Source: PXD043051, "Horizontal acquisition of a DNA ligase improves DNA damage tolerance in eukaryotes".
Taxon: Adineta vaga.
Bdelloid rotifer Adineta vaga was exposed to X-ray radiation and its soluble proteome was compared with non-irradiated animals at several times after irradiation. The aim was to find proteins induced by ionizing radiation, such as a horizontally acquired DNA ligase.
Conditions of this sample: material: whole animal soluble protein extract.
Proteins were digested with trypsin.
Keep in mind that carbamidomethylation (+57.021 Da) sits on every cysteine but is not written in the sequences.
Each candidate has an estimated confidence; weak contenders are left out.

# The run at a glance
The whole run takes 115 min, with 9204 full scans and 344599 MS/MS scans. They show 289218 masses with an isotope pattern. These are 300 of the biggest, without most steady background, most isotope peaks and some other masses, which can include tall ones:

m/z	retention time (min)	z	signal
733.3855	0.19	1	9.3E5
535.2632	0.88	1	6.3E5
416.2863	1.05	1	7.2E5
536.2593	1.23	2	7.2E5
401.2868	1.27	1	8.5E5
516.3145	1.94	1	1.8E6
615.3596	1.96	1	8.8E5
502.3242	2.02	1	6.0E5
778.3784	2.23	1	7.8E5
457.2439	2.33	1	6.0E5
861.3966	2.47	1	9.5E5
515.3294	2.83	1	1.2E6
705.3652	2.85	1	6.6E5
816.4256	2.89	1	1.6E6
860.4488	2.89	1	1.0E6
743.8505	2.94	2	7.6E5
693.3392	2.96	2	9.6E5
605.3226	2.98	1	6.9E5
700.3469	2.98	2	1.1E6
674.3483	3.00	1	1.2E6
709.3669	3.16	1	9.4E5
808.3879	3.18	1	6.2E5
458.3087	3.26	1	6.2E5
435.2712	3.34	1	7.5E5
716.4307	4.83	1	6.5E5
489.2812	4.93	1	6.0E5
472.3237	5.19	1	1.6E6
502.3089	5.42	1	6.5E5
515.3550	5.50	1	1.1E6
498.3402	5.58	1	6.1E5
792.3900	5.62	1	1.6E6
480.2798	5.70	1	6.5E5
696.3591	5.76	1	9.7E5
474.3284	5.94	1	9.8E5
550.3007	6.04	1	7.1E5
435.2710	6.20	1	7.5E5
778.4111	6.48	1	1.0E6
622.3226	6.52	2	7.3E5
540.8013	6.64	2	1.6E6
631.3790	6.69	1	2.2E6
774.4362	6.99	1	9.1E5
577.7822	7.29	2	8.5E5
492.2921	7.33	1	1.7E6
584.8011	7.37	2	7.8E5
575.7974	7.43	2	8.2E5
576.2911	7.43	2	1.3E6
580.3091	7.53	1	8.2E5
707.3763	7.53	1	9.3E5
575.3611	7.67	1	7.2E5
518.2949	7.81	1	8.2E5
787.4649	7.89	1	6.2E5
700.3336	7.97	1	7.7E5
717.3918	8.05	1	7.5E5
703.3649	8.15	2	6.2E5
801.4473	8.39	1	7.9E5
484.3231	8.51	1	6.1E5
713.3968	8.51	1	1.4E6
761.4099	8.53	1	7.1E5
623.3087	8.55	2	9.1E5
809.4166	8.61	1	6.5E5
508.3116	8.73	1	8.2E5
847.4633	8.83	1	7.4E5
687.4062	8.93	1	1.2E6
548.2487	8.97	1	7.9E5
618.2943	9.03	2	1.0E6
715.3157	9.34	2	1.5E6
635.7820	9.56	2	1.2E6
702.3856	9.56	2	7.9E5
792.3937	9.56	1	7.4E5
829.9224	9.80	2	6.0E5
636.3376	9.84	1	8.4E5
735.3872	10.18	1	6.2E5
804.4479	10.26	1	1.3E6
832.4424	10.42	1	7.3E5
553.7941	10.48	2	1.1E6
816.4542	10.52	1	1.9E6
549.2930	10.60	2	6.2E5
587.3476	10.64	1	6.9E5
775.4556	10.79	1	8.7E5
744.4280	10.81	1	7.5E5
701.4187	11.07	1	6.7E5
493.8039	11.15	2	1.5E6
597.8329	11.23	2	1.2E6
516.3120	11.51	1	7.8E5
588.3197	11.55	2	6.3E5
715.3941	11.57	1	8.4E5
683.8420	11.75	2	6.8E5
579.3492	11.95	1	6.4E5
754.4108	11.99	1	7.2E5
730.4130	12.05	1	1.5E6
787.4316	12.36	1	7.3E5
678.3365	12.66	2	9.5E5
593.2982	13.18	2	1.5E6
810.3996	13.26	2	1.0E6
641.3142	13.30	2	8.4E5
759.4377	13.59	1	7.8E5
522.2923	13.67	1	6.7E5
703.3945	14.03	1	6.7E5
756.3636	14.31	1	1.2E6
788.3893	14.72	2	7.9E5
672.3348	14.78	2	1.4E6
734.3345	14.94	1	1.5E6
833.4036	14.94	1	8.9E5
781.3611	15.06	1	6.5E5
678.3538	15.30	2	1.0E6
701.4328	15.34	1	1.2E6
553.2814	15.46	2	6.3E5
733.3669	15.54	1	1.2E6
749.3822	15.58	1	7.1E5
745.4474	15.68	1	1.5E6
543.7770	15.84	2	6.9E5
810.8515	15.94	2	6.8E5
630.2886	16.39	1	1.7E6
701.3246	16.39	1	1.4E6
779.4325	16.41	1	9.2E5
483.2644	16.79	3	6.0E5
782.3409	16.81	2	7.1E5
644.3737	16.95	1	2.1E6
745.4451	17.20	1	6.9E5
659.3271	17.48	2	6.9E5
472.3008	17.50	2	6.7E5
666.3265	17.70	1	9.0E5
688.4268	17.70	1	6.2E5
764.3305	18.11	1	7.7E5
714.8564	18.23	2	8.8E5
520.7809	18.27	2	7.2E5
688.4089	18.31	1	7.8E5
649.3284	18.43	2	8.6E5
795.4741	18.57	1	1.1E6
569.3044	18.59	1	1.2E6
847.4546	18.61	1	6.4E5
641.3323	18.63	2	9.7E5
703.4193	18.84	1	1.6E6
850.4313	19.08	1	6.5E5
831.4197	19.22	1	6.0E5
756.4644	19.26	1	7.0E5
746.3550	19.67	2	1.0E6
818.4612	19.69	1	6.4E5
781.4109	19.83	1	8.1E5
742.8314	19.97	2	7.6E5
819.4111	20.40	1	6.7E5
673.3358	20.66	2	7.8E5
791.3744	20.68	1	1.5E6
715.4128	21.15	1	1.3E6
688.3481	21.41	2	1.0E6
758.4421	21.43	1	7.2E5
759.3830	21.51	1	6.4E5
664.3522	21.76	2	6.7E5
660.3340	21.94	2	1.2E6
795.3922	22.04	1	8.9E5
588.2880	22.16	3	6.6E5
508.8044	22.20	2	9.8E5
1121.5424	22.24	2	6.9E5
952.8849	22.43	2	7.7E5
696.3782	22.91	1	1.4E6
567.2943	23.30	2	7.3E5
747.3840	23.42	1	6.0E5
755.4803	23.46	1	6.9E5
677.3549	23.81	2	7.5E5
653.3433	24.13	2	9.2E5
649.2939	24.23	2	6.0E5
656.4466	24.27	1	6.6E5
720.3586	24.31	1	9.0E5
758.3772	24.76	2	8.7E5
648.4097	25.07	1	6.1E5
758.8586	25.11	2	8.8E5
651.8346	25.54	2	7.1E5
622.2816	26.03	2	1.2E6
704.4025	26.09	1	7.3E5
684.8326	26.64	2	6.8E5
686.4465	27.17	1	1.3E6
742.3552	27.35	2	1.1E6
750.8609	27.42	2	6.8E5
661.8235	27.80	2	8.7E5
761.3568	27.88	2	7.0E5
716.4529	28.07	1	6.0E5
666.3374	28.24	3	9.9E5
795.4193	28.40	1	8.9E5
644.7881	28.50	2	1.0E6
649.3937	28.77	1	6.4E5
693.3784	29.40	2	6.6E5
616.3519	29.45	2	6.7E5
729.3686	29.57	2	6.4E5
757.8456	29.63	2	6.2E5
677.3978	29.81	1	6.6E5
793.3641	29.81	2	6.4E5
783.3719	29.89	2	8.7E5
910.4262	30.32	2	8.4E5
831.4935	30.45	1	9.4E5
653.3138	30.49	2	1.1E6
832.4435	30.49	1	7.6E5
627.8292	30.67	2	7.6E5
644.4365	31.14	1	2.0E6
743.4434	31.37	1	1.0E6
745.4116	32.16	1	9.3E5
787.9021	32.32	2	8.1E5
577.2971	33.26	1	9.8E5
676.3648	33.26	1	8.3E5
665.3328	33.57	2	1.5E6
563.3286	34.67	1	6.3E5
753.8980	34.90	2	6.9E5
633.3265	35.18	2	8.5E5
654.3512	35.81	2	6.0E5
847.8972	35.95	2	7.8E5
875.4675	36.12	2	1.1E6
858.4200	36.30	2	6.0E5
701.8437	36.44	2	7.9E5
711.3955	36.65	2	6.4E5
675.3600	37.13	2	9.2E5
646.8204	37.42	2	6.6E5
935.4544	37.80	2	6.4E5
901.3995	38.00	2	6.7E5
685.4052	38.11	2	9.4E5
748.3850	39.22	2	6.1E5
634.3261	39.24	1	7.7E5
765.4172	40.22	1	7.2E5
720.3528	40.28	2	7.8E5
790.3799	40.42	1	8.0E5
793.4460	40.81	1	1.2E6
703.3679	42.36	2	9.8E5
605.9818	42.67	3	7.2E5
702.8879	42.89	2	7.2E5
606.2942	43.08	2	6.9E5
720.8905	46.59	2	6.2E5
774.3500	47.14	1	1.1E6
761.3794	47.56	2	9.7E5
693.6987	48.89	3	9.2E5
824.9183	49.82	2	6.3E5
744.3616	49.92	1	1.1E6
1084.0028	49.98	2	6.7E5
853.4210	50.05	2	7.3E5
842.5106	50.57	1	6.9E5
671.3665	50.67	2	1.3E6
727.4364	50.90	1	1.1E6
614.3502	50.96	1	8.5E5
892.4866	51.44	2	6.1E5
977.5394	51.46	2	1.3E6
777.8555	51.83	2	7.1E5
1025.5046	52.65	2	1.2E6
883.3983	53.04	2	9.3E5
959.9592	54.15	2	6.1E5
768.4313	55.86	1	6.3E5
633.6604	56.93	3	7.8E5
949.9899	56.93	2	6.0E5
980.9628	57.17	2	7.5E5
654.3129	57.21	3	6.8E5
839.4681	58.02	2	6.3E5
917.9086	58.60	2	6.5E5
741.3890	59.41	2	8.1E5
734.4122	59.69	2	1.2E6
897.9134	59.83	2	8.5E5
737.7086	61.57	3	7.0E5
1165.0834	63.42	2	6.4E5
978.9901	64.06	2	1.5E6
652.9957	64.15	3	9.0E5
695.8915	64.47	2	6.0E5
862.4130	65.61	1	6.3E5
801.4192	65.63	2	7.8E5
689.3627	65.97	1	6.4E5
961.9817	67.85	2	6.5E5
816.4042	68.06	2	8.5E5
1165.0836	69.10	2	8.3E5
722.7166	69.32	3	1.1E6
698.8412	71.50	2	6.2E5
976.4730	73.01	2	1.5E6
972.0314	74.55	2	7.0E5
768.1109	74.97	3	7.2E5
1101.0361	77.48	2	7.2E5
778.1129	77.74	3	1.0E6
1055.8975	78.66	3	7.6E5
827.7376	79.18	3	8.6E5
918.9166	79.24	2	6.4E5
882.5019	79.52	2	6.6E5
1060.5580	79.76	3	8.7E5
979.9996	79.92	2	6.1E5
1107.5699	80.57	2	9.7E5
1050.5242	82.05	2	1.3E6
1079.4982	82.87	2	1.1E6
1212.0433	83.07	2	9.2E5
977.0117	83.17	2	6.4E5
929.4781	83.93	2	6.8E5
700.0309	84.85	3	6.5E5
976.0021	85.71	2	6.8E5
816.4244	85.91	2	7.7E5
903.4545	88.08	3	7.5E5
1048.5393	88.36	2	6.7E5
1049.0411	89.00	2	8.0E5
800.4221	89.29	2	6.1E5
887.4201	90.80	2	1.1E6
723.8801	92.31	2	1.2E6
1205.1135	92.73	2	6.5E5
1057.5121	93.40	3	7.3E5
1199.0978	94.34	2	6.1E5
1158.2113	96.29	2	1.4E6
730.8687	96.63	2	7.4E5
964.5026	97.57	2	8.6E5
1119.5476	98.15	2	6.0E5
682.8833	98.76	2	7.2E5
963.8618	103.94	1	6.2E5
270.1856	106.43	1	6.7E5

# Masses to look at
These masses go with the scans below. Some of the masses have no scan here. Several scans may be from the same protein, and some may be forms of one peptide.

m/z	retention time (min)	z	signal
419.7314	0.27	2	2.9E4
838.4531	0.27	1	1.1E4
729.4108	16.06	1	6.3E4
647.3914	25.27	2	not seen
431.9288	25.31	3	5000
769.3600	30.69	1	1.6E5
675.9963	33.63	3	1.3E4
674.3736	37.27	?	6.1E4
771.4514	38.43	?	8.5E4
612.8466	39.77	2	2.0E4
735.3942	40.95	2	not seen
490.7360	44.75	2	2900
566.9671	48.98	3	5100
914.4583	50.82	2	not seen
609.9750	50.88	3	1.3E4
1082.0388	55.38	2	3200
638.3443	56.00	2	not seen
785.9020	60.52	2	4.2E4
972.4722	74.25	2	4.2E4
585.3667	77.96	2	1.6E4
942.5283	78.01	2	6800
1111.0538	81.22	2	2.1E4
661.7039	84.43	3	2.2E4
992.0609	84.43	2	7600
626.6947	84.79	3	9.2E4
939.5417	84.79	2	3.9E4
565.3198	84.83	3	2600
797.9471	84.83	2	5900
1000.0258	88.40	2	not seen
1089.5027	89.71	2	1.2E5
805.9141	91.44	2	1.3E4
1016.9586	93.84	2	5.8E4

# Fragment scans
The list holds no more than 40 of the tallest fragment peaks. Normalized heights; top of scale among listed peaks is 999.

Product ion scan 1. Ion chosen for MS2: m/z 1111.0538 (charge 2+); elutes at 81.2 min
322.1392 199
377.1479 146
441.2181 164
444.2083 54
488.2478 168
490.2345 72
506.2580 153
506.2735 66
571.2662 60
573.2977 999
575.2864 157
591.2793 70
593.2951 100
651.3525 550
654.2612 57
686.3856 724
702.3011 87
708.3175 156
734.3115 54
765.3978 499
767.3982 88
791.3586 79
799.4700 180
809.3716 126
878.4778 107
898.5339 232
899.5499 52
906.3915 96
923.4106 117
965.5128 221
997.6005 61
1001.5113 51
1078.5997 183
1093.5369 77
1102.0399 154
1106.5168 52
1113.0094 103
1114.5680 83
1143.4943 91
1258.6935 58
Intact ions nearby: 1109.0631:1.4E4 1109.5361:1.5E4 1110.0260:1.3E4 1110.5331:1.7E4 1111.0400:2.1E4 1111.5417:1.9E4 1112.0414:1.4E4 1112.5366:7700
Possible identities:
- GYTLASDTNGYLSINPLYMK (very high)
Matched peaks:
mz,ion
441.2181,y3
651.3525,y5
765.3978,y6
878.4778,y7
965.5128,y8
1078.5997,y9
322.1392,b3
506.2580,b5
593.2951,b6
708.3175,b7
809.3716,b8
923.4106,b9
1143.4943,b11
488.2478,b5-H2O
575.2864,b6-H2O
791.3586,b8-H2O
906.3915,b9-NH3
1102.0399,precursor-H2O++
Likely also present: DFNLTENQTCVVILPDSVR [z=2] - b3 377.1479, y5 573.2977, b5 591.2793, y6 686.3856, y7 799.4700, y8 898.5339, y9 997.6005

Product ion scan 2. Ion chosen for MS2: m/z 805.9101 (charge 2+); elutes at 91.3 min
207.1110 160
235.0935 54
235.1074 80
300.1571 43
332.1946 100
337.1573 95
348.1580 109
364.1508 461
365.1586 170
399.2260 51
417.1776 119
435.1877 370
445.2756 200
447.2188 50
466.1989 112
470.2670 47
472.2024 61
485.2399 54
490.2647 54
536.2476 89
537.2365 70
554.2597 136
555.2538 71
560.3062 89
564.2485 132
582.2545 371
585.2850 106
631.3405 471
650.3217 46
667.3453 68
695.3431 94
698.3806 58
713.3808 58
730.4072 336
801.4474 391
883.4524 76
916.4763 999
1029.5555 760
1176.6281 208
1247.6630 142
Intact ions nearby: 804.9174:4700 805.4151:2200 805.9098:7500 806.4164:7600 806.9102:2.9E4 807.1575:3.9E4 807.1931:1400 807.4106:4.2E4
Possible identities:
- SFEAFIDAVADLNAK (very high)
Matched peaks:
mz,ion
332.1946,y3
445.2756,y4
560.3062,y5
631.3405,y6
730.4072,y7
801.4474,y8
916.4763,y9
1029.5555,y10
1176.6281,y11
1247.6630,y12
235.1074,b2
364.1508,b3
435.1877,b4
582.2545,b5
695.3431,b6
713.3808,y7-NH3
417.1776,b4-H2O
564.2485,b5-H2O
207.1110,a2
554.2597,a5
667.3453,a6
300.1571,internal-IDA
348.1580,internal-FEA
399.2260,internal-IDAV

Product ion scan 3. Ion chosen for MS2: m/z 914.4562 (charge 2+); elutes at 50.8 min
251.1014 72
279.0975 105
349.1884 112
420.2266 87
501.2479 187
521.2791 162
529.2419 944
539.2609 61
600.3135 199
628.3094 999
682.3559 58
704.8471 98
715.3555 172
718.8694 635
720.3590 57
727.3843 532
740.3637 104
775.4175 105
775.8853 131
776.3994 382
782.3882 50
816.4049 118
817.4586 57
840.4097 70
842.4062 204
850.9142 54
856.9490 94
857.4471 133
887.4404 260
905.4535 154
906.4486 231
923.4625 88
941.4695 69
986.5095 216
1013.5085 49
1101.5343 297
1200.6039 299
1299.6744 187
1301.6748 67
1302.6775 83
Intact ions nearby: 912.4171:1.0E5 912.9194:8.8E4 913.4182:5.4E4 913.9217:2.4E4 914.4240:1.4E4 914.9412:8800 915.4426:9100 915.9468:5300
Possible identities:
- DYLHVVDVATGHTAAMK (very high)
Matched peaks:
mz,ion
349.1884,y3
420.2266,y4
521.2791,y5
715.3555,y7
816.4049,y8
887.4404,y9
986.5095,y10
1101.5343,y11
1200.6039,y12
1299.6744,y13
718.8694,y14++
775.4175,y15++
856.9490,y16++
279.0975,b2
529.2419,b4
628.3094,b5
727.3843,b6
842.4062,b7
941.4695,b8
704.8471,b13++
740.3637,b14++
775.8853,b15++
923.4625,b8-H2O
251.1014,a2
501.2479,a4
600.3135,a5
905.4535,precursor-H2O++
857.4471,y16++ isotope

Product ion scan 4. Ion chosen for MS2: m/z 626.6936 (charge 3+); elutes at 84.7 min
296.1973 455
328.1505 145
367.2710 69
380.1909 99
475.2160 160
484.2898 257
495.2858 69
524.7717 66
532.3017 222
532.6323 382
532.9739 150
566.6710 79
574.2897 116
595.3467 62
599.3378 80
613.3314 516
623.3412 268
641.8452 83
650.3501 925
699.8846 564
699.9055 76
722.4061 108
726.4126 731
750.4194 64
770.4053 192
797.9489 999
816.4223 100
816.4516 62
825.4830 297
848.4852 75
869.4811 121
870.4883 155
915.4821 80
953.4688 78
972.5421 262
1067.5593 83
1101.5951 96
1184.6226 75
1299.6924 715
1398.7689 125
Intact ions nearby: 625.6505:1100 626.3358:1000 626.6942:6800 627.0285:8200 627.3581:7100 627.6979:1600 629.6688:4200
Possible identities:
- LAVPVVPTEFVLEHLSK (very high)
Matched peaks:
mz,ion
484.2898,y4
613.3314,y5
726.4126,y6
825.4830,y7
972.5421,y8
1101.5951,y9
1299.6924,y11
650.3501,y11++
1398.7689,y12
699.8846,y12++
797.9489,y14++
532.3017,y14+++
1184.6226,y10-H2O
641.8452,y11-NH3++
296.1973,internal-VPV
328.1505,internal-PTE
380.1909,internal-LEH
475.2160,internal-PTEF
574.2897,internal-PTEFV
623.3412,internal-PVVPTE
532.6323,y14+++ isotope

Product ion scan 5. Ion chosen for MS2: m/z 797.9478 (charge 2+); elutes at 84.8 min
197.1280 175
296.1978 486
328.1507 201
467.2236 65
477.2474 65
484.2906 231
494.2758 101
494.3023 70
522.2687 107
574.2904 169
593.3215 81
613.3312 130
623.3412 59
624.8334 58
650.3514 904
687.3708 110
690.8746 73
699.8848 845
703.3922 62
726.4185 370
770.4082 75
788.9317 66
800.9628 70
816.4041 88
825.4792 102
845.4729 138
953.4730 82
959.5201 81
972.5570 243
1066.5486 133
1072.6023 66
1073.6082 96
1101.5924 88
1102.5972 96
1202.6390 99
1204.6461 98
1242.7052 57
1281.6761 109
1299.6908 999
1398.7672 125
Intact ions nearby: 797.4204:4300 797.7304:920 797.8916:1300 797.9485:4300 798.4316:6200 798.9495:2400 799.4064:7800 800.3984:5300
Against scan 4, this peptide measures about 283.18 Da lighter. Shared peaks include that scan's y6, y7, y8, y9, y11, y11++, y12 and y12++.
Possible identities:
- PVVPTEFVLEHLSK (very high)
Matched peaks:
mz,ion
484.2906,y4
613.3312,y5
726.4185,y6
825.4792,y7
972.5570,y8
1101.5924,y9
1202.6390,y10
1299.6908,y11
650.3514,y11++
1398.7672,y12
699.8848,y12++
197.1280,b2
296.1978,b3
494.3023,b5
623.3412,b6
770.4082,b7
624.8334,b11++
593.3215,y10-NH3++
1281.6761,y11-H2O
690.8746,y12-H2O++
788.9317,precursor-H2O++
328.1507,internal-PTE
467.2236,internal-EHLS
574.2904,internal-PTEFV
687.3708,internal-PTEFVL
1102.5972,y9 isotope

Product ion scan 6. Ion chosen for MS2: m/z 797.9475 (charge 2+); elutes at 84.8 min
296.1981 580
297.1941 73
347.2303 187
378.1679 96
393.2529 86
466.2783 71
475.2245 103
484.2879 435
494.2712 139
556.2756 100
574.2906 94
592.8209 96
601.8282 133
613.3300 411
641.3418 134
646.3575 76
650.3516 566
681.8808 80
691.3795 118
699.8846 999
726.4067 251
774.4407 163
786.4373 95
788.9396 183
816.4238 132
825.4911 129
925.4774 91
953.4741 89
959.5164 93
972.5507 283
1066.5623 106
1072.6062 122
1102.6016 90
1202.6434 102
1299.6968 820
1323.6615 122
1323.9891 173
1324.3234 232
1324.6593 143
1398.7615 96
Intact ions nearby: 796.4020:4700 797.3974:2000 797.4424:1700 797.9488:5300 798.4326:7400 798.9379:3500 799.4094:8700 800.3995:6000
The same precursor as scan 5 and at about the same time. Recurring here: scan 5's y6, y7, y8, y10, y11, y11++, y12 and y12++.
Possible identities:
- PVVPTEFVLEHLSK (very high)
Matched peaks:
mz,ion
347.2303,y3
484.2879,y4
613.3300,y5
726.4067,y6
825.4911,y7
972.5507,y8
1202.6434,y10
601.8282,y10++
1299.6968,y11
650.3516,y11++
1398.7615,y12
699.8846,y12++
296.1981,b3
393.2529,b4
466.2783,y4-H2O
592.8209,y10-H2O++
641.3418,y11-H2O++
691.3795,y12-NH3++
788.9396,precursor-H2O++
378.1679,internal-TEF
574.2906,internal-PTEFV

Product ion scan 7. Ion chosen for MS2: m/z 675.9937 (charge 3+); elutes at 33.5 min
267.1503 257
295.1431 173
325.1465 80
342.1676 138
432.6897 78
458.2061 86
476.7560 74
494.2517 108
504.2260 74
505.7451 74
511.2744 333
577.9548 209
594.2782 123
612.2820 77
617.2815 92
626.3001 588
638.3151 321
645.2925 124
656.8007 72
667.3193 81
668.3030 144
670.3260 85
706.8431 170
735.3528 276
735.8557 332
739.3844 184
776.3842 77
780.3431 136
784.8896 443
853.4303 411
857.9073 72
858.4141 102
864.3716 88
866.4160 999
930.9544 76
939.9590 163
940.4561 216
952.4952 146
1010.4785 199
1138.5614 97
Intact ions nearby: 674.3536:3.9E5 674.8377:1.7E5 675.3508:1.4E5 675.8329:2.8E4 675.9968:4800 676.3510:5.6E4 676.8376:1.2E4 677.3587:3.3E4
Possible identities:
- FFYVGHHGEVNIDQAHR (very high)
Matched peaks:
mz,ion
511.2744,y4
626.3001,y5
739.3844,y6
853.4303,y7
952.4952,y8
476.7560,y8++
1138.5614,y10
638.3151,y11++
706.8431,y12++
735.3528,y13++
784.8896,y14++
866.4160,y15++
939.9590,y16++
295.1431,b2
458.2061,b3
857.9073,b15++
494.2517,y4-NH3
776.3842,y14-NH3++
930.9544,y16-H2O++
267.1503,a2
670.3260,precursor-NH3+++
735.8557,y13++ isotope
858.4141,b15++ isotope
940.4561,y16++ isotope

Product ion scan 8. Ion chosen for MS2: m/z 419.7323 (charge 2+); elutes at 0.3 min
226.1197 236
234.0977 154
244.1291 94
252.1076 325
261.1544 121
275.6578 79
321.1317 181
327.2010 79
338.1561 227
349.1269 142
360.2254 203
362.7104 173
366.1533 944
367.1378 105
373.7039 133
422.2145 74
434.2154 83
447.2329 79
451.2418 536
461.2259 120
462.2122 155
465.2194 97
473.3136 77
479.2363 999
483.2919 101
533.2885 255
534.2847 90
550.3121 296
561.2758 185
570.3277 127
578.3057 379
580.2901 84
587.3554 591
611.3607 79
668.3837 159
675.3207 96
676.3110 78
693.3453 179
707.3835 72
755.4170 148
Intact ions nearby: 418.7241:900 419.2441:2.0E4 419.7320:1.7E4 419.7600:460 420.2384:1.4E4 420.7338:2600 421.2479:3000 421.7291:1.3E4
Possible identities:
- NHNIVNK (high)
Matched peaks:
mz,ion
261.1544,y2
360.2254,y3
473.3136,y4
587.3554,y5
362.7104,y6++
252.1076,b2
366.1533,b3
479.2363,b4
578.3057,b5
244.1291,y2-NH3
570.3277,y5-NH3
707.3835,y6-NH3
234.0977,b2-H2O
349.1269,b3-NH3
461.2259,b4-H2O
462.2122,b4-NH3
561.2758,b5-NH3
675.3207,b6-NH3
338.1561,a3
451.2418,a4
550.3121,a5
327.2010,internal-NIV

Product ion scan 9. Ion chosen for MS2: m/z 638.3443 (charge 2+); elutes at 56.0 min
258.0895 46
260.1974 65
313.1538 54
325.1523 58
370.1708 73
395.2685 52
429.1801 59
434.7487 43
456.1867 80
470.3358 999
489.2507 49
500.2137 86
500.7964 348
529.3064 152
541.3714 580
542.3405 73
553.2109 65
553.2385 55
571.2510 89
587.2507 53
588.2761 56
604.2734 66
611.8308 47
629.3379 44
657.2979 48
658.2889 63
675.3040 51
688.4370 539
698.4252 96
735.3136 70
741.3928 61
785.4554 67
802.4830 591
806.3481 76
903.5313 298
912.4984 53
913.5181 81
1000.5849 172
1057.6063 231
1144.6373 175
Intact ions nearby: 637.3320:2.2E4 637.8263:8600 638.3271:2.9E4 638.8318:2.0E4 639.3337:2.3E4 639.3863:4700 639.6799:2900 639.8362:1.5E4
Possible identities:
- MSGPTNFAPLIK (very high)
Matched peaks:
mz,ion
260.1974,y2
470.3358,y4
541.3714,y5
688.4370,y6
802.4830,y7
903.5313,y8
1000.5849,y9
500.7964,y9++
1057.6063,y10
529.3064,y10++
1144.6373,y11
735.3136,b7
806.3481,b8
785.4554,y7-NH3
258.0895,b3-H2O
456.1867,b5-H2O
629.3379,precursor-H2O++
313.1538,internal-PTN
370.1708,internal-GPTN
395.2685,internal-APLI

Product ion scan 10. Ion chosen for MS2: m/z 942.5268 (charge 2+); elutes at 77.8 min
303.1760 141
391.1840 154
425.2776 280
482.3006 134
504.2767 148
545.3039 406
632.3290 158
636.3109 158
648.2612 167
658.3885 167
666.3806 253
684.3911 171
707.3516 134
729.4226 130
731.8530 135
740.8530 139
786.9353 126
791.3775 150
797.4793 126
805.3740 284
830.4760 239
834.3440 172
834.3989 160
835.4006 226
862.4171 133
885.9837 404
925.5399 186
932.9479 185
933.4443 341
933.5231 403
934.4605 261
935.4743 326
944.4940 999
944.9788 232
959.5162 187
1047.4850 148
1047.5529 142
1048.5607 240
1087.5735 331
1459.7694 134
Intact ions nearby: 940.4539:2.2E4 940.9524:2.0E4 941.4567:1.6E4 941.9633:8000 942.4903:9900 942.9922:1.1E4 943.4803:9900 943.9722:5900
Possible identities:
- LPTIGTTLQETAILEAGR (very high)
Matched peaks:
mz,ion
303.1760,y3
545.3039,y5
658.3885,y6
729.4226,y7
830.4760,y8
959.5162,y9
1087.5735,y10
1459.7694,y14
786.9353,y15++
885.9837,y17++
425.2776,b4
482.3006,b5
684.3911,b7
797.4793,b8
925.5399,b9
666.3806,b7-H2O
933.5231,precursor-H2O++

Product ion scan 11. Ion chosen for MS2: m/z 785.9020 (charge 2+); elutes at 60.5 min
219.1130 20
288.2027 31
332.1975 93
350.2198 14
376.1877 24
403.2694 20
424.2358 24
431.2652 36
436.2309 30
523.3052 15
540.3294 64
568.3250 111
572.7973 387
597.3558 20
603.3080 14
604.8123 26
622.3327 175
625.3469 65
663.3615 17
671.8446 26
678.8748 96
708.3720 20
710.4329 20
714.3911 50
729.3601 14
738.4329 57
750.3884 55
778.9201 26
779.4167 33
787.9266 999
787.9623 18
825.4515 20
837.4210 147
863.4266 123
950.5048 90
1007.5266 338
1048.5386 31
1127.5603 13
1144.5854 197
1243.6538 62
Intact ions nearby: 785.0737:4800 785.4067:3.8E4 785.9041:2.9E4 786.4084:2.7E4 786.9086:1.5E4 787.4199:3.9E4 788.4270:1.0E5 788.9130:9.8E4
Possible identities:
- LDFFGKPYEADLR (high)
Matched peaks:
mz,ion
288.2027,y2
603.3080,y5
863.4266,y7
1048.5386,y9
671.8446,y11++
729.3601,y12++
376.1877,b3
708.3720,b6

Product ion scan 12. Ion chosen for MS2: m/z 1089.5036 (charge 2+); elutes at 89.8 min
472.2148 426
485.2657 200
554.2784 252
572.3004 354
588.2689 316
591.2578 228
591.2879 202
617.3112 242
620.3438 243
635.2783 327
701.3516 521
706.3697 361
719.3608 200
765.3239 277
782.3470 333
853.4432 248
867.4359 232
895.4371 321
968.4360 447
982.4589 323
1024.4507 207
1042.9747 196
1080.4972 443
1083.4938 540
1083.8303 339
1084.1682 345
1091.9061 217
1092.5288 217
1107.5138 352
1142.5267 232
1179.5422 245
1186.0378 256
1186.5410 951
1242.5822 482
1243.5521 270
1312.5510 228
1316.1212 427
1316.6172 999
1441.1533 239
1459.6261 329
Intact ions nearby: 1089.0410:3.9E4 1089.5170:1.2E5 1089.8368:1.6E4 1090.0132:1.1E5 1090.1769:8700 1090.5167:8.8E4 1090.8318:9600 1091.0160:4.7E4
Possible identities: unknown

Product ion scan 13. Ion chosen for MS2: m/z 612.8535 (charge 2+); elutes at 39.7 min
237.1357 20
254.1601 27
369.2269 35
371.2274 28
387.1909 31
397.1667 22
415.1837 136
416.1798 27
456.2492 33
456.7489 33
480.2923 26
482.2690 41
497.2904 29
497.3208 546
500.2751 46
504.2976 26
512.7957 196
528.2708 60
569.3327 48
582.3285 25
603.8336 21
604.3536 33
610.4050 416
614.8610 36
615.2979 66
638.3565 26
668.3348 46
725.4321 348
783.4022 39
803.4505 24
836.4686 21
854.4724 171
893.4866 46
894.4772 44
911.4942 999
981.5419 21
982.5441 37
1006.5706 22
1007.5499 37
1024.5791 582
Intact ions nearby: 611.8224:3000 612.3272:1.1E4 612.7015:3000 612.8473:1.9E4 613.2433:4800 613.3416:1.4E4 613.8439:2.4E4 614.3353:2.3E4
Possible identities:
- TVIGEDIPRPK (moderate)
Matched peaks:
mz,ion
497.3208,y4
610.4050,y5
725.4321,y6
854.4724,y7
911.4942,y8
456.2492,y8++
1024.5791,y9
512.7957,y9++
371.2274,b4
500.2751,b5
615.2979,b6
981.5419,b9
480.2923,y4-NH3
836.4686,y7-H2O
893.4866,y8-H2O
894.4772,y8-NH3
1006.5706,y9-H2O
1007.5499,y9-NH3
482.2690,b5-H2O
254.1601,internal-PR
415.1837,internal-IGED
456.7489,y8++ isotope

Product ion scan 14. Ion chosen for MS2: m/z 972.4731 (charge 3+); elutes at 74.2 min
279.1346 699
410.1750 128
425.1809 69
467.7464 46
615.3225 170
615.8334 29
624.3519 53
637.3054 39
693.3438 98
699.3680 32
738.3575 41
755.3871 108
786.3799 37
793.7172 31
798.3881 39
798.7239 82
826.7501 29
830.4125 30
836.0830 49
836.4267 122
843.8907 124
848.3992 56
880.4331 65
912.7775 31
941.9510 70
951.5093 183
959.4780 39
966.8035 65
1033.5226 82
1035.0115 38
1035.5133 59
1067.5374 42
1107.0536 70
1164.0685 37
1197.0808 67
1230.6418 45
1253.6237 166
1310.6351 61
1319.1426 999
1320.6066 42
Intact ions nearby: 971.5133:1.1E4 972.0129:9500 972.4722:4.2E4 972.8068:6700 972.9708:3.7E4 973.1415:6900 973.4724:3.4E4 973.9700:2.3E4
Possible identities:
- YFNPVGAHESGLIGEDPVGKPNNLMPY (high)
Matched peaks:
mz,ion
279.1346,y2
410.1750,y3
637.3054,y5
848.3992,y7
1033.5226,y9
615.3225,y11++
425.1809,b3
693.3438,b13++
786.3799,b15++
843.8907,b16++
941.9510,b18++
1197.0808,b23++
1253.6237,b24++
1319.1426,b25++
1310.6351,b25-NH3++
966.8035,precursor-NH3+++

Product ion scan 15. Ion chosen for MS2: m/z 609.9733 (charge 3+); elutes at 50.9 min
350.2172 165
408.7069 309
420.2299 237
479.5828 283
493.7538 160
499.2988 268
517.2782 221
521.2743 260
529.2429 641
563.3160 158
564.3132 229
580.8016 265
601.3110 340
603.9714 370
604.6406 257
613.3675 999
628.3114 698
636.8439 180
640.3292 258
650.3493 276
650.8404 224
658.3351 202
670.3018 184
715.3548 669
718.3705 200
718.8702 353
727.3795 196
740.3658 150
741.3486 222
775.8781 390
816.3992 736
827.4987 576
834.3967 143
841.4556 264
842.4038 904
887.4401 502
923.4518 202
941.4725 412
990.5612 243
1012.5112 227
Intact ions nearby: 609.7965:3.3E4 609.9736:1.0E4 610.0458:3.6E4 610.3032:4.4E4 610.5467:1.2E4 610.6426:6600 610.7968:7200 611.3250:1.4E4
The same neutral mass as scan 3, at another charge and at about the same time. Shared peaks include scan 3's b14++, b15++, y4, y5, y7, y8, y9 and y14++.
Possible identities:
- DYLHVVDVATGHTAAMK (very high)
Matched peaks:
mz,ion
420.2299,y4
521.2743,y5
658.3351,y6
715.3548,y7
816.3992,y8
408.7069,y8++
887.4401,y9
493.7538,y10++
650.3493,y13++
718.8702,y14++
479.5828,y14+++
517.2782,y15+++
529.2429,b4
628.3114,b5
727.3795,b6
842.4038,b7
941.4725,b8
1012.5112,b9
740.3658,b14++
775.8781,b15++
640.3292,y6-H2O
923.4518,b8-H2O
603.9714,precursor-H2O+++
350.2172,internal-LHV

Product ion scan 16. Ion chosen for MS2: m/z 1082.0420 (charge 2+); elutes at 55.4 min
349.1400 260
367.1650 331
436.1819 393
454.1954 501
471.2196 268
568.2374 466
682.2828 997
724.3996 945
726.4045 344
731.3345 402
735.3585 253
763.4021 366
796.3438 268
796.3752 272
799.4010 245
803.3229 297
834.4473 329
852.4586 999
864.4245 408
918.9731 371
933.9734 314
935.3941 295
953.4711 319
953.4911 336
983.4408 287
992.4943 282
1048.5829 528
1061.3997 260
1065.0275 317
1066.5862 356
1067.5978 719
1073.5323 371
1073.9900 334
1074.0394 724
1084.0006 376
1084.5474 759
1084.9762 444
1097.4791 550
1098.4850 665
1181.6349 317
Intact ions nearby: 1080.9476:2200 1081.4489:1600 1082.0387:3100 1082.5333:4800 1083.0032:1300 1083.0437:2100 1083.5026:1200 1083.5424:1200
Possible identities: no reliable match

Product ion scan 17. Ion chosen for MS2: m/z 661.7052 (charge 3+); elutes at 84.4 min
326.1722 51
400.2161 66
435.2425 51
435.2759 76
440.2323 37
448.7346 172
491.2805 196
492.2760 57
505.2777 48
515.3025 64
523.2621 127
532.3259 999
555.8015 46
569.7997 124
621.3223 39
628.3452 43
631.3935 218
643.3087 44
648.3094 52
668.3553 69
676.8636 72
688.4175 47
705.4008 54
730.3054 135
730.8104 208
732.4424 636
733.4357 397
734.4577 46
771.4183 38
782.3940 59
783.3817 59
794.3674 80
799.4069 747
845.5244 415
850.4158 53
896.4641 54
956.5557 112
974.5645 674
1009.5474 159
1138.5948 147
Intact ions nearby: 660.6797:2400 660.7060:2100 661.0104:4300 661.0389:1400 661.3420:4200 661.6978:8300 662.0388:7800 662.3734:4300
Possible identities:
- YLTLHGNPIEITVPFLR (very high)
Matched peaks:
mz,ion
435.2759,y3
532.3259,y4
631.3935,y5
732.4424,y6
845.5244,y7
974.5645,y8
628.3452,b5
799.4069,b7
896.4641,b8
448.7346,b8++
1009.5474,b9
505.2777,b9++
1138.5948,b10
569.7997,b10++
676.8636,b12++
515.3025,y4-NH3
956.5557,y8-H2O
668.3553,b12-NH3++
771.4183,a7

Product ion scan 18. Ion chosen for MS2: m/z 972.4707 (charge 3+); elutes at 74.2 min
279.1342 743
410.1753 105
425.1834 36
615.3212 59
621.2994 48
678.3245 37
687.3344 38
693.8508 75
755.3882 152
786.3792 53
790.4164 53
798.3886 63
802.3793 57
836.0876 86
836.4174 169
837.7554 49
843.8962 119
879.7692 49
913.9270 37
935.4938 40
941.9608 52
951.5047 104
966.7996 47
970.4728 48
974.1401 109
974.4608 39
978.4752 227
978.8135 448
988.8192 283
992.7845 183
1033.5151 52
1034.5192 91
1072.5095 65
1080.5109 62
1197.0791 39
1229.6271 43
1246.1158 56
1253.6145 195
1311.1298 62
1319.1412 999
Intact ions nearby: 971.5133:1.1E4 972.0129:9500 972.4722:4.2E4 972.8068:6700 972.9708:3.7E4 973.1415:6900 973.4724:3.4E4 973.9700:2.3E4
The same precursor as scan 14 and at about the same time. Shared peaks include scan 14's b18++, b23++, b24++, b25++, y2, y3, y9 and y11++.
Possible identities:
- YFNPVGAHESGLIGEDPVGKPNNLMPY (high)
Matched peaks:
mz,ion
279.1342,y2
410.1753,y3
1033.5151,y9
1229.6271,y11
615.3212,y11++
1246.1158,y24++
425.1834,b3
621.2994,b5
678.3245,b6
786.3792,b15++
843.8962,b16++
941.9608,b18++
970.4728,b19++
1034.5192,b20++
1197.0791,b23++
1253.6145,b24++
1319.1412,b25++
966.7996,precursor-NH3+++

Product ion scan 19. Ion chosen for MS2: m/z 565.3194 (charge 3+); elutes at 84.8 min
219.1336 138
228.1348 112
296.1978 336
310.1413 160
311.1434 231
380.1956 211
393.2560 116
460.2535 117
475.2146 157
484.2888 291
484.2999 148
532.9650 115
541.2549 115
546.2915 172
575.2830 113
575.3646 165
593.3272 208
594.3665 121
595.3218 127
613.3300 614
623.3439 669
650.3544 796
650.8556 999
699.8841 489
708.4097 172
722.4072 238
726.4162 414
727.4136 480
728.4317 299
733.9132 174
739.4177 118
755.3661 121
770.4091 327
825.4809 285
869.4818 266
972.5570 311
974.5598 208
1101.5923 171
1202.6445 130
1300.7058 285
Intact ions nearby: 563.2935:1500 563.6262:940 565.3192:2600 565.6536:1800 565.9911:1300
Relative to scan 5, this peptide measures about 99.06 Da heavier. The two peak together, so the shorter may have broken off the longer in the ion source. The peaks in common include scan 5's y5, y6, y7, y8, y9, y10, y11++ and y12++. Shifted by that mass: scan 5's b6 to 722.4072 (b7 here), b7 to 869.4818 (b8 here).
Possible identities:
- VPVVPTEFVLEHLSK (very high)
Matched peaks:
mz,ion
484.2888,y4
613.3300,y5
726.4162,y6
825.4809,y7
972.5570,y8
1101.5923,y9
1202.6445,y10
650.3544,y11++
699.8841,y12++
296.1978,b3
722.4072,b7
869.4818,b8
595.3218,y5-H2O
708.4097,y6-H2O
575.3646,b6-H2O
380.1956,internal-LEH
623.3439,internal-PVVPTE
650.8556,y11++ isotope

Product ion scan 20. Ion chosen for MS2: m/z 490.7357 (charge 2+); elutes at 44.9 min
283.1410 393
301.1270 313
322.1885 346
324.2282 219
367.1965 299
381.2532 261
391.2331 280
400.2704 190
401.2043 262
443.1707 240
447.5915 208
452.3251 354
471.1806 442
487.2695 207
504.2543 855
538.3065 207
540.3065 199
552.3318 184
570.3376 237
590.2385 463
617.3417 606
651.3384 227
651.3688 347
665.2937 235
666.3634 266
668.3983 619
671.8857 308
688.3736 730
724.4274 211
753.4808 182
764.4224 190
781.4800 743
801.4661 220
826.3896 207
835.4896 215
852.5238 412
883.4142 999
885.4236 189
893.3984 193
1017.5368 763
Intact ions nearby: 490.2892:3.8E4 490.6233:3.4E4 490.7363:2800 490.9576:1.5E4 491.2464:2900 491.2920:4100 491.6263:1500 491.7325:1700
Possible identities:
- PGQCFPFK (very high)
Matched peaks:
mz,ion
391.2331,y3
538.3065,y4
826.3896,y6
883.4142,y7
283.1410,b3
443.1707,b4
590.2385,b5

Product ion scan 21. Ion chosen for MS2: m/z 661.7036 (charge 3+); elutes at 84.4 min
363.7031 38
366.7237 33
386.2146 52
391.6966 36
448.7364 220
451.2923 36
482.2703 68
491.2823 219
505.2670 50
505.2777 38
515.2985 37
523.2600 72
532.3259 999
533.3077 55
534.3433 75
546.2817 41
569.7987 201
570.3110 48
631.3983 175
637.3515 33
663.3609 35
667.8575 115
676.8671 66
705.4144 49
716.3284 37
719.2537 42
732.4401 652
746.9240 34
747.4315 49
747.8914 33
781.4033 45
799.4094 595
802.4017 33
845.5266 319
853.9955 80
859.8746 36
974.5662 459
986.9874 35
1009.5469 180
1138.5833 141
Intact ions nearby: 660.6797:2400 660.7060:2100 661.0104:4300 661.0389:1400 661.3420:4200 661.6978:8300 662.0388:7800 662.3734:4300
The same precursor as scan 17 and at about the same time. Shared peaks include that scan's b10, b10++, b12++, y4, y5, y6, y7 and y8.
Possible identities:
- YLTLHGNPIEITVPFLR (very high)
Matched peaks:
mz,ion
532.3259,y4
631.3983,y5
732.4401,y6
366.7237,y6++
845.5266,y7
974.5662,y8
746.9240,y13++
853.9955,y15++
491.2823,b4
799.4094,b7
448.7364,b8++
1009.5469,b9
505.2777,b9++
1138.5833,b10
569.7987,b10++
676.8671,b12++
515.2985,y4-NH3
781.4033,b7-H2O
391.6966,b7-NH3++
667.8575,b12-H2O++
747.4315,y13++ isotope

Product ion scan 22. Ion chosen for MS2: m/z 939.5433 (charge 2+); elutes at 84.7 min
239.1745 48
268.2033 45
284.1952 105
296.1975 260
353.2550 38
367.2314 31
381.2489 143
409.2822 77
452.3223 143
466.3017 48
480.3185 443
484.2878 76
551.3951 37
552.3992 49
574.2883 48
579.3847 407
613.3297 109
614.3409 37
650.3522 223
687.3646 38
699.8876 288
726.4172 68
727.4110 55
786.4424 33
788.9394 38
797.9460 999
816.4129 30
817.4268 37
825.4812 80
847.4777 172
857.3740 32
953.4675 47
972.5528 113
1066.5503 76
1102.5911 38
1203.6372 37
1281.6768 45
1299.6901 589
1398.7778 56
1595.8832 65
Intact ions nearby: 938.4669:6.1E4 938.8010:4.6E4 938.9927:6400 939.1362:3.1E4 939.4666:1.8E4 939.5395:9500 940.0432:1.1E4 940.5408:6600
The same neutral mass as scan 4, in a different charge state and at about the same time. The peaks in common include scan 4's y6, y7, y8, y11, y11++, y12, y12++ and y14++.
Possible identities:
- LAVPVVPTEFVLEHLSK (very high)
Matched peaks:
mz,ion
484.2878,y4
613.3297,y5
726.4172,y6
825.4812,y7
972.5528,y8
1299.6901,y11
650.3522,y11++
1398.7778,y12
699.8876,y12++
797.9460,y14++
847.4777,y15++
284.1952,b3
381.2489,b4
480.3185,b5
579.3847,b6
1281.6768,y11-H2O
788.9394,y14-H2O++
353.2550,a4
452.3223,a5
551.3951,a6
296.1975,internal-VPV
367.2314,internal-AVPV
574.2883,internal-PTEFV

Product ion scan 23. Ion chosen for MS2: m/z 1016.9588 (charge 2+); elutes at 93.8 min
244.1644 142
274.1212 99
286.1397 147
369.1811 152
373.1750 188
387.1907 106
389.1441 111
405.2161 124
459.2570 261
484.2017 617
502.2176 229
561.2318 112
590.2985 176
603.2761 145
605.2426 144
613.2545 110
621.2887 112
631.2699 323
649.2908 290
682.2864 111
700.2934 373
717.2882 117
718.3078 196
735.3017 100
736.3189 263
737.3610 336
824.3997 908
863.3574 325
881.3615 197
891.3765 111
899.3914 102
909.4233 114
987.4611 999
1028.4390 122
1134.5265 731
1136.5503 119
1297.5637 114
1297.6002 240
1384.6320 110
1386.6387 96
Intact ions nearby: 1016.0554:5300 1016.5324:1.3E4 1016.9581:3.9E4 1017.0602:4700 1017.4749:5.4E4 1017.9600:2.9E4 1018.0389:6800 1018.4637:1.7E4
Possible identities:
- ESLGDFSYFYSFMSQPK (very high)
Matched peaks:
mz,ion
244.1644,y2
459.2570,y4
590.2985,y5
737.3610,y6
824.3997,y7
987.4611,y8
1134.5265,y9
1297.6002,y10
1384.6320,y11
387.1907,b4
502.2176,b5
649.2908,b6
736.3189,b7
899.3914,b8
369.1811,b4-H2O
484.2017,b5-H2O
631.2699,b6-H2O
718.3078,b7-H2O
881.3615,b8-H2O
1028.4390,b9-H2O
621.2887,a6
286.1397,internal-LGD
373.1750,internal-SLGD

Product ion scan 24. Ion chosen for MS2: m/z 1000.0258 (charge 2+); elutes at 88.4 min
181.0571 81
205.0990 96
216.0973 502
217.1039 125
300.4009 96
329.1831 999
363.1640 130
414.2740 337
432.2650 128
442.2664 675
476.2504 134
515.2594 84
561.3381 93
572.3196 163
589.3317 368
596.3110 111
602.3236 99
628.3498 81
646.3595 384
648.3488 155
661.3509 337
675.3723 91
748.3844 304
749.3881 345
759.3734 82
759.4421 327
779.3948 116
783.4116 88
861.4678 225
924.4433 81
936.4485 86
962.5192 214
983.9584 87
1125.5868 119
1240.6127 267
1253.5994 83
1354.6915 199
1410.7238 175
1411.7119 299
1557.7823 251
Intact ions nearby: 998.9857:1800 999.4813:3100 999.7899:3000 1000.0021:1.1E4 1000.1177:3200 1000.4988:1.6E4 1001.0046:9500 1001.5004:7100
Possible identities:
- SQLIFGIDYTISNLETGK (very high)
Matched peaks:
mz,ion
661.3509,y6
748.3844,y7
861.4678,y8
962.5192,y9
1125.5868,y10
1240.6127,y11
1410.7238,y13
1557.7823,y14
779.3948,y14++
216.0973,b2
329.1831,b3
442.2664,b4
589.3317,b5
646.3595,b6
759.4421,b7
628.3498,b6-H2O
414.2740,a4
561.3381,a5
205.0990,internal-FG

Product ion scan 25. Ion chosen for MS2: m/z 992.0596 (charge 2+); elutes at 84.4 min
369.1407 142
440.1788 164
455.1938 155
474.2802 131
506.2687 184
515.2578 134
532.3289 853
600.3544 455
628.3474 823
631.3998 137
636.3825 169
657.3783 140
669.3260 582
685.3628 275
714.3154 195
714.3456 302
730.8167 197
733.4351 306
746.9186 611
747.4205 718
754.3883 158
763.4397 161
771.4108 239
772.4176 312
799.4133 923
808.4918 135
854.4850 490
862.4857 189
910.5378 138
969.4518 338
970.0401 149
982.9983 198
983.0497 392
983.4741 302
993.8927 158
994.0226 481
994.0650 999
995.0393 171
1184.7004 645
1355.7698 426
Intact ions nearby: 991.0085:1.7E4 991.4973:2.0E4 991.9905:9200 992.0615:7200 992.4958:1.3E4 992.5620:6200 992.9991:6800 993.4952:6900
Same neutral mass as scan 17, at another charge and at about the same time. Recurring here: that scan's b5, b7, y4 and y5.
Possible identities:
- YLTLHGNPIEITVPFLR (high)
Matched peaks:
mz,ion
532.3289,y4
631.3998,y5
1184.7004,y10
1355.7698,y12
746.9186,y13++
910.5378,y16++
628.3474,b5
685.3628,b6
799.4133,b7
600.3544,a5
657.3783,a6
983.0497,precursor-H2O++
747.4205,y13++ isotope

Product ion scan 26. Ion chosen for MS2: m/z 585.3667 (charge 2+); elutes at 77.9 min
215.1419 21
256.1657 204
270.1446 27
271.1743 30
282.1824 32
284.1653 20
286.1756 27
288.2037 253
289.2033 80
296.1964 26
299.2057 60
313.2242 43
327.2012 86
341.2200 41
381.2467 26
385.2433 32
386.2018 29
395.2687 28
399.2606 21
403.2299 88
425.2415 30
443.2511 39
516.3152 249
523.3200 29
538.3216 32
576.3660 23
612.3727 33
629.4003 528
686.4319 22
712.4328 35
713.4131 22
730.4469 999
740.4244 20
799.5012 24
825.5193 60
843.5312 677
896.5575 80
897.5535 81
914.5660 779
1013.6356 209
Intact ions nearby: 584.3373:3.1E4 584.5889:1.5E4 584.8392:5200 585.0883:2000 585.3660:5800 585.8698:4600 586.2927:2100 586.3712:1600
Possible identities:
- GVVALTLIDLR (very high)
Matched peaks:
mz,ion
288.2037,y2
403.2299,y3
516.3152,y4
629.4003,y5
730.4469,y6
843.5312,y7
914.5660,y8
1013.6356,y9
256.1657,b3
327.2012,b4
271.1743,y2-NH3
386.2018,y3-NH3
612.3727,y5-NH3
712.4328,y6-H2O
713.4131,y6-NH3
825.5193,y7-H2O
896.5575,y8-H2O
523.3200,b6-H2O
299.2057,a4
576.3660,precursor-H2O++
286.1756,internal-ALT
385.2433,internal-VALT
399.2606,internal-ALTL
443.2511,internal-TLID
897.5535,y8-H2O isotope

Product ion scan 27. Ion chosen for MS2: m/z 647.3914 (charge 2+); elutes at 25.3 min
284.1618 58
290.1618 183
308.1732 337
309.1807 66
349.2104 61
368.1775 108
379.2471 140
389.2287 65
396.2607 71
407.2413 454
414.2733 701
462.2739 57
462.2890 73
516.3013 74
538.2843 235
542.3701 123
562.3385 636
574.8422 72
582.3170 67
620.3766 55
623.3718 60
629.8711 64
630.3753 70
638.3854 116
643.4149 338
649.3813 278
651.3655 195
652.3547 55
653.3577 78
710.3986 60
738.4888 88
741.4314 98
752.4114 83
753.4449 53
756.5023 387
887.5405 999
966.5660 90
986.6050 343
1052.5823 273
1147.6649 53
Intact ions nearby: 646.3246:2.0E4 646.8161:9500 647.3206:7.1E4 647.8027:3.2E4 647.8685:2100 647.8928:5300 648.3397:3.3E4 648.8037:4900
Possible identities:
- GIHVMITKPAVK (very high)
Matched peaks:
mz,ion
414.2733,y4
542.3701,y5
643.4149,y6
756.5023,y7
887.5405,y8
986.6050,y9
562.3385,y10++
308.1732,b3
407.2413,b4
538.2843,b5
651.3655,b6
752.4114,b7
1147.6649,b11
396.2607,y4-H2O
738.4888,y7-H2O
290.1618,b3-H2O
389.2287,b4-H2O
379.2471,a4
623.3718,a6
638.3854,precursor-H2O++
368.1775,internal-HVM

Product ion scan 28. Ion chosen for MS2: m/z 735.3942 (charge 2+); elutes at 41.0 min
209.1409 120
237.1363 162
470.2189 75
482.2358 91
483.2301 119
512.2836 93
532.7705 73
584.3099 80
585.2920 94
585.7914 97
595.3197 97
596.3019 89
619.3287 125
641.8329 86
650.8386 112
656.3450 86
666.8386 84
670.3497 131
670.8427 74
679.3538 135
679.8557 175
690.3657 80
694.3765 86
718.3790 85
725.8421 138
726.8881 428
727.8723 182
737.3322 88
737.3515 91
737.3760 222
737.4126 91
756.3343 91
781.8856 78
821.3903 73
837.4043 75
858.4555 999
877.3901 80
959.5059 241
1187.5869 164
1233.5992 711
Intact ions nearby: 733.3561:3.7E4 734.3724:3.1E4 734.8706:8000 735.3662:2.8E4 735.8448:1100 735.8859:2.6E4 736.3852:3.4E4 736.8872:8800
Possible identities: not identified

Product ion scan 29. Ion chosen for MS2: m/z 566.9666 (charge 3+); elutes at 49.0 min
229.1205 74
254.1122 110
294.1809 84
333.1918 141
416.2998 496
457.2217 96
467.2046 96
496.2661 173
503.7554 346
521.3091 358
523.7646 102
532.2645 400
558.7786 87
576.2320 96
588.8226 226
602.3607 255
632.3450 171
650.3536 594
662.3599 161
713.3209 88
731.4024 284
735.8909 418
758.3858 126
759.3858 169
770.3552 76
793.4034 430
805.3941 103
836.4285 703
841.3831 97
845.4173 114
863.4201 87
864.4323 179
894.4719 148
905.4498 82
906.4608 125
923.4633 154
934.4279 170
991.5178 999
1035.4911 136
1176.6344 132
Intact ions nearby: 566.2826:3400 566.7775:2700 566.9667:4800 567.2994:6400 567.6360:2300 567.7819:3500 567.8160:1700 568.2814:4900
Against scan 11, the neutral mass is about 128.09 Da heavier. Moved by the same mass, divided by the ion's charge: that scan's y2 to 416.2998 (y3 here), y5 to 731.4024 (y6 here), y7 to 991.5178 (y8 here), y9 to 1176.6344 (y10 here), y11++ to 735.8909 (y12++ here).
Possible identities:
- LDFFGKPYEADLRK (very high)
Matched peaks:
mz,ion
416.2998,y3
602.3607,y5
731.4024,y6
894.4719,y7
991.5178,y8
496.2661,y8++
1176.6344,y10
588.8226,y10++
662.3599,y11++
735.8909,y12++
793.4034,y13++
229.1205,b2
333.1918,internal-FGK
576.2320,internal-PYEAD

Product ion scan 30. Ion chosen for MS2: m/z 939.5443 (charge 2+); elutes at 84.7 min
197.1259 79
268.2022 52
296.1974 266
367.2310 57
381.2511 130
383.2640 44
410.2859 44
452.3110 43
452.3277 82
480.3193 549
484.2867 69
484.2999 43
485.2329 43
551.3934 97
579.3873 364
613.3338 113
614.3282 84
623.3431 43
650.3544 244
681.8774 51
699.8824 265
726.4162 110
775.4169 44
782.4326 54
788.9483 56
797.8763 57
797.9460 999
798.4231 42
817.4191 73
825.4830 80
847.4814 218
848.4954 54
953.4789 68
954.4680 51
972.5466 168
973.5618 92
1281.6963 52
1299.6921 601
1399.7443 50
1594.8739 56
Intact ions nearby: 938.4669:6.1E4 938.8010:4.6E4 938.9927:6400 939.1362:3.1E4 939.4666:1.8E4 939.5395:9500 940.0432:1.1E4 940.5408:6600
Same precursor as scan 22 and at about the same time. Recurring here: scan 22's y6, y7, y8, y11, y11++, y12++, y14++ and y15++.
Possible identities:
- LAVPVVPTEFVLEHLSK (very high)
Matched peaks:
mz,ion
484.2867,y4
613.3338,y5
726.4162,y6
825.4830,y7
972.5466,y8
1299.6921,y11
650.3544,y11++
699.8824,y12++
1594.8739,y14
797.9460,y14++
847.4814,y15++
381.2511,b4
480.3193,b5
579.3873,b6
1281.6963,y11-H2O
788.9483,y14-H2O++
551.3934,a6
296.1974,internal-VPV
623.3431,internal-PVVPTE

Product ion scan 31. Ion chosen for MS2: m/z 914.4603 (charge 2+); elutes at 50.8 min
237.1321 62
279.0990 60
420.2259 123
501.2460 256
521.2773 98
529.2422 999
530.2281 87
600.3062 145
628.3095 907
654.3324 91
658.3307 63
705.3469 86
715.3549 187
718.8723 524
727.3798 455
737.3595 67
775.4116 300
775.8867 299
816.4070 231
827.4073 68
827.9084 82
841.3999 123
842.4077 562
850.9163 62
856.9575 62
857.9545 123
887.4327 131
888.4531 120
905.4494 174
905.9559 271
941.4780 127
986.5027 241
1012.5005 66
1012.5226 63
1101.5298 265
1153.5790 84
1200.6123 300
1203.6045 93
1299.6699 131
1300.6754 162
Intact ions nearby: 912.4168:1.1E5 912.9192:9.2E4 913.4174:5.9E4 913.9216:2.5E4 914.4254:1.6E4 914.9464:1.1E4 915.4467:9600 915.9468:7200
Same neutral mass as scan 15, in a different charge state and at about the same time. Recurring here: scan 15's b15++, y4, y5, y6, y7, y8, y9 and y14++.
Possible identities:
- DYLHVVDVATGHTAAMK (very high)
Matched peaks:
mz,ion
420.2259,y4
521.2773,y5
658.3307,y6
715.3549,y7
816.4070,y8
887.4327,y9
986.5027,y10
1101.5298,y11
1200.6123,y12
1299.6699,y13
718.8723,y14++
775.4116,y15++
856.9575,y16++
279.0990,b2
529.2422,b4
628.3095,b5
727.3798,b6
842.4077,b7
941.4780,b8
1012.5005,b9
654.3324,b12++
775.8867,b15++
841.3999,b16++
501.2460,a4
905.4494,precursor-H2O++
905.9559,precursor-NH3++
1300.6754,y13 isotope

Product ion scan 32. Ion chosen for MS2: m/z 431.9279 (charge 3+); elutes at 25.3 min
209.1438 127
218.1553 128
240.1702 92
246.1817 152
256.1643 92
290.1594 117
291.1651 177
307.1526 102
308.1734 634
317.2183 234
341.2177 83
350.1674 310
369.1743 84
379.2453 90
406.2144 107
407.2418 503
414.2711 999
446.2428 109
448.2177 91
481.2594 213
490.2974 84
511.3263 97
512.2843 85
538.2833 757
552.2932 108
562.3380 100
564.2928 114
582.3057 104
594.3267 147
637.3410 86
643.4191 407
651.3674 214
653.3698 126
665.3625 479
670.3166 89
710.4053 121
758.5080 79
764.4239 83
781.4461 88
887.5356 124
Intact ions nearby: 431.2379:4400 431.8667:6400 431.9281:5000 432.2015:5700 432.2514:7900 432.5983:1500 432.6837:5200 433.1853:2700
The same neutral mass as scan 27, in a different charge state and at about the same time. The peaks in common include scan 27's b3, b4, b5, b6, y4, y6, y8 and y10++.
Possible identities:
- GIHVMITKPAVK (very high)
Matched peaks:
mz,ion
246.1817,y2
317.2183,y3
414.2711,y4
643.4191,y6
887.5356,y8
562.3380,y10++
308.1734,b3
407.2418,b4
538.2833,b5
651.3674,b6
290.1594,b3-H2O
379.2453,a4
481.2594,internal-IHVM

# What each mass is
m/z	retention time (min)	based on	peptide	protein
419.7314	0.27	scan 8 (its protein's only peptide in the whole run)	NHNIVNK	Sulfhydryl oxidase (A0A814XG07) (rests on one peptide)
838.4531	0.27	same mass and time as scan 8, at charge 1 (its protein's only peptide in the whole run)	NHNIVNK	Sulfhydryl oxidase (A0A814XG07) (rests on one peptide)
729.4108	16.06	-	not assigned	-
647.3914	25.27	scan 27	GIHVMITKPAVK	Gfo/Idh/MocA-like oxidoreductase N-terminal domain-containing protein (A0A814D3W7)
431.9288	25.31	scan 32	GIHVMITKPAVK	Gfo/Idh/MocA-like oxidoreductase N-terminal domain-containing protein (A0A814D3W7)
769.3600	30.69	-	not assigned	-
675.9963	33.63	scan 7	FFYVGHHGEVNIDQAHR	Gfo/Idh/MocA-like oxidoreductase N-terminal domain-containing protein (A0A814D3W7)
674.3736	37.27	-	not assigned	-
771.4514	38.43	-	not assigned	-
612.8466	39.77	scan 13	TVIGEDIPRPK (uncertain)	-
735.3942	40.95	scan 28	not assigned	-
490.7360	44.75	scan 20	PGQCFPFK	SUN domain-containing protein (A0A813UQQ2)
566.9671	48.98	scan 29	LDFFGKPYEADLRK	Uncharacterized protein (A0A814Z4K0)
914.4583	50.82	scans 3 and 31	DYLHVVDVATGHTAAMK	UDP-N-acetylglucosamine 4-epimerase (A0A815AQ74)
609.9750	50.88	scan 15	DYLHVVDVATGHTAAMK	UDP-N-acetylglucosamine 4-epimerase (A0A815AQ74)
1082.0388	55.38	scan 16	not assigned	-
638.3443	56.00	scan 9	MSGPTNFAPLIK	VWFA domain-containing protein (A0A815U341)
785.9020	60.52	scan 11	LDFFGKPYEADLR	Uncharacterized protein (A0A814Z4K0)
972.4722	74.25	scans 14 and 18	YFNPVGAHESGLIGEDPVGKPNNLMPY	UDP-N-acetylglucosamine 4-epimerase (A0A815AQ74)
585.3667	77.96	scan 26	GVVALTLIDLR	Gfo/Idh/MocA-like oxidoreductase N-terminal domain-containing protein (A0A814D3W7)
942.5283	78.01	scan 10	LPTIGTTLQETAILEAGR	Gfo/Idh/MocA-like oxidoreductase N-terminal domain-containing protein (A0A814D3W7)
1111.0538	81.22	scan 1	GYTLASDTNGYLSINPLYMK	Gfo/Idh/MocA-like oxidoreductase N-terminal domain-containing protein (A0A814D3W7)
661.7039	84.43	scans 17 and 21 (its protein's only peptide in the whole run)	YLTLHGNPIEITVPFLR	Leucine-rich repeat-containing protein 51 (A0A814DSK3) (rests on one peptide)
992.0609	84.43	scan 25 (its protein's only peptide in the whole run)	YLTLHGNPIEITVPFLR	Leucine-rich repeat-containing protein 51 (A0A814DSK3) (rests on one peptide)
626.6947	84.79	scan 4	LAVPVVPTEFVLEHLSK	SUN domain-containing protein (A0A813UQQ2)
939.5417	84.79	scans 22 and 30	LAVPVVPTEFVLEHLSK	SUN domain-containing protein (A0A813UQQ2)
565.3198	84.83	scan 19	VPVVPTEFVLEHLSK	SUN domain-containing protein (A0A813UQQ2)
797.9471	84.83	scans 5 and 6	PVVPTEFVLEHLSK	SUN domain-containing protein (A0A813UQQ2)
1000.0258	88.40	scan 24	SQLIFGIDYTISNLETGK	VWFA domain-containing protein (A0A815U341)
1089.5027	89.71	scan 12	not assigned	-
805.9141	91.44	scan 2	SFEAFIDAVADLNAK	a variant or close relative of Gfo/Idh/MocA-like oxidoreductase N-terminal domain-containing protein (A0A814D3W7)
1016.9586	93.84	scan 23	ESLGDFSYFYSFMSQPK	Gfo/Idh/MocA-like oxidoreductase N-terminal domain-containing protein (A0A814D3W7)

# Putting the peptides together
- Scans 1, 2, 7, 10, 23, 26, 27 and 32: 7 peptides of Gfo/Idh/MocA-like oxidoreductase N-terminal domain-containing protein (EDS130_LOCUS12322, A0A814D3W7, Adineta ricciae) or of its close relatives.
- Scans 3, 14, 15, 18 and 31: 2 peptides of UDP-N-acetylglucosamine 4-epimerase (XAT740_LOCUS26713, A0A815AQ74, Adineta ricciae). These scans cover residues 1249-1275 and 1304-1320 of its 1409 residues.
- Scans 4, 5, 6, 19, 20, 22 and 30: 4 peptides of SUN domain-containing protein (JYZ213_LOCUS6613, A0A813UQQ2, Adineta steineri). These scans cover residues 495-502 and 512-528 of its 676 residues.
- Scans 9 and 24: 2 peptides of VWFA domain-containing protein (XAT740_LOCUS40226, A0A815U341, Adineta ricciae). These scans cover residues 334-351 and 434-445 of its 559 residues.
- Scans 11 and 29: 2 peptides of Uncharacterized protein (BJG266_LOCUS28835, A0A814Z4K0, Adineta steineri). These scans cover residues 65-78 of its 629 residues.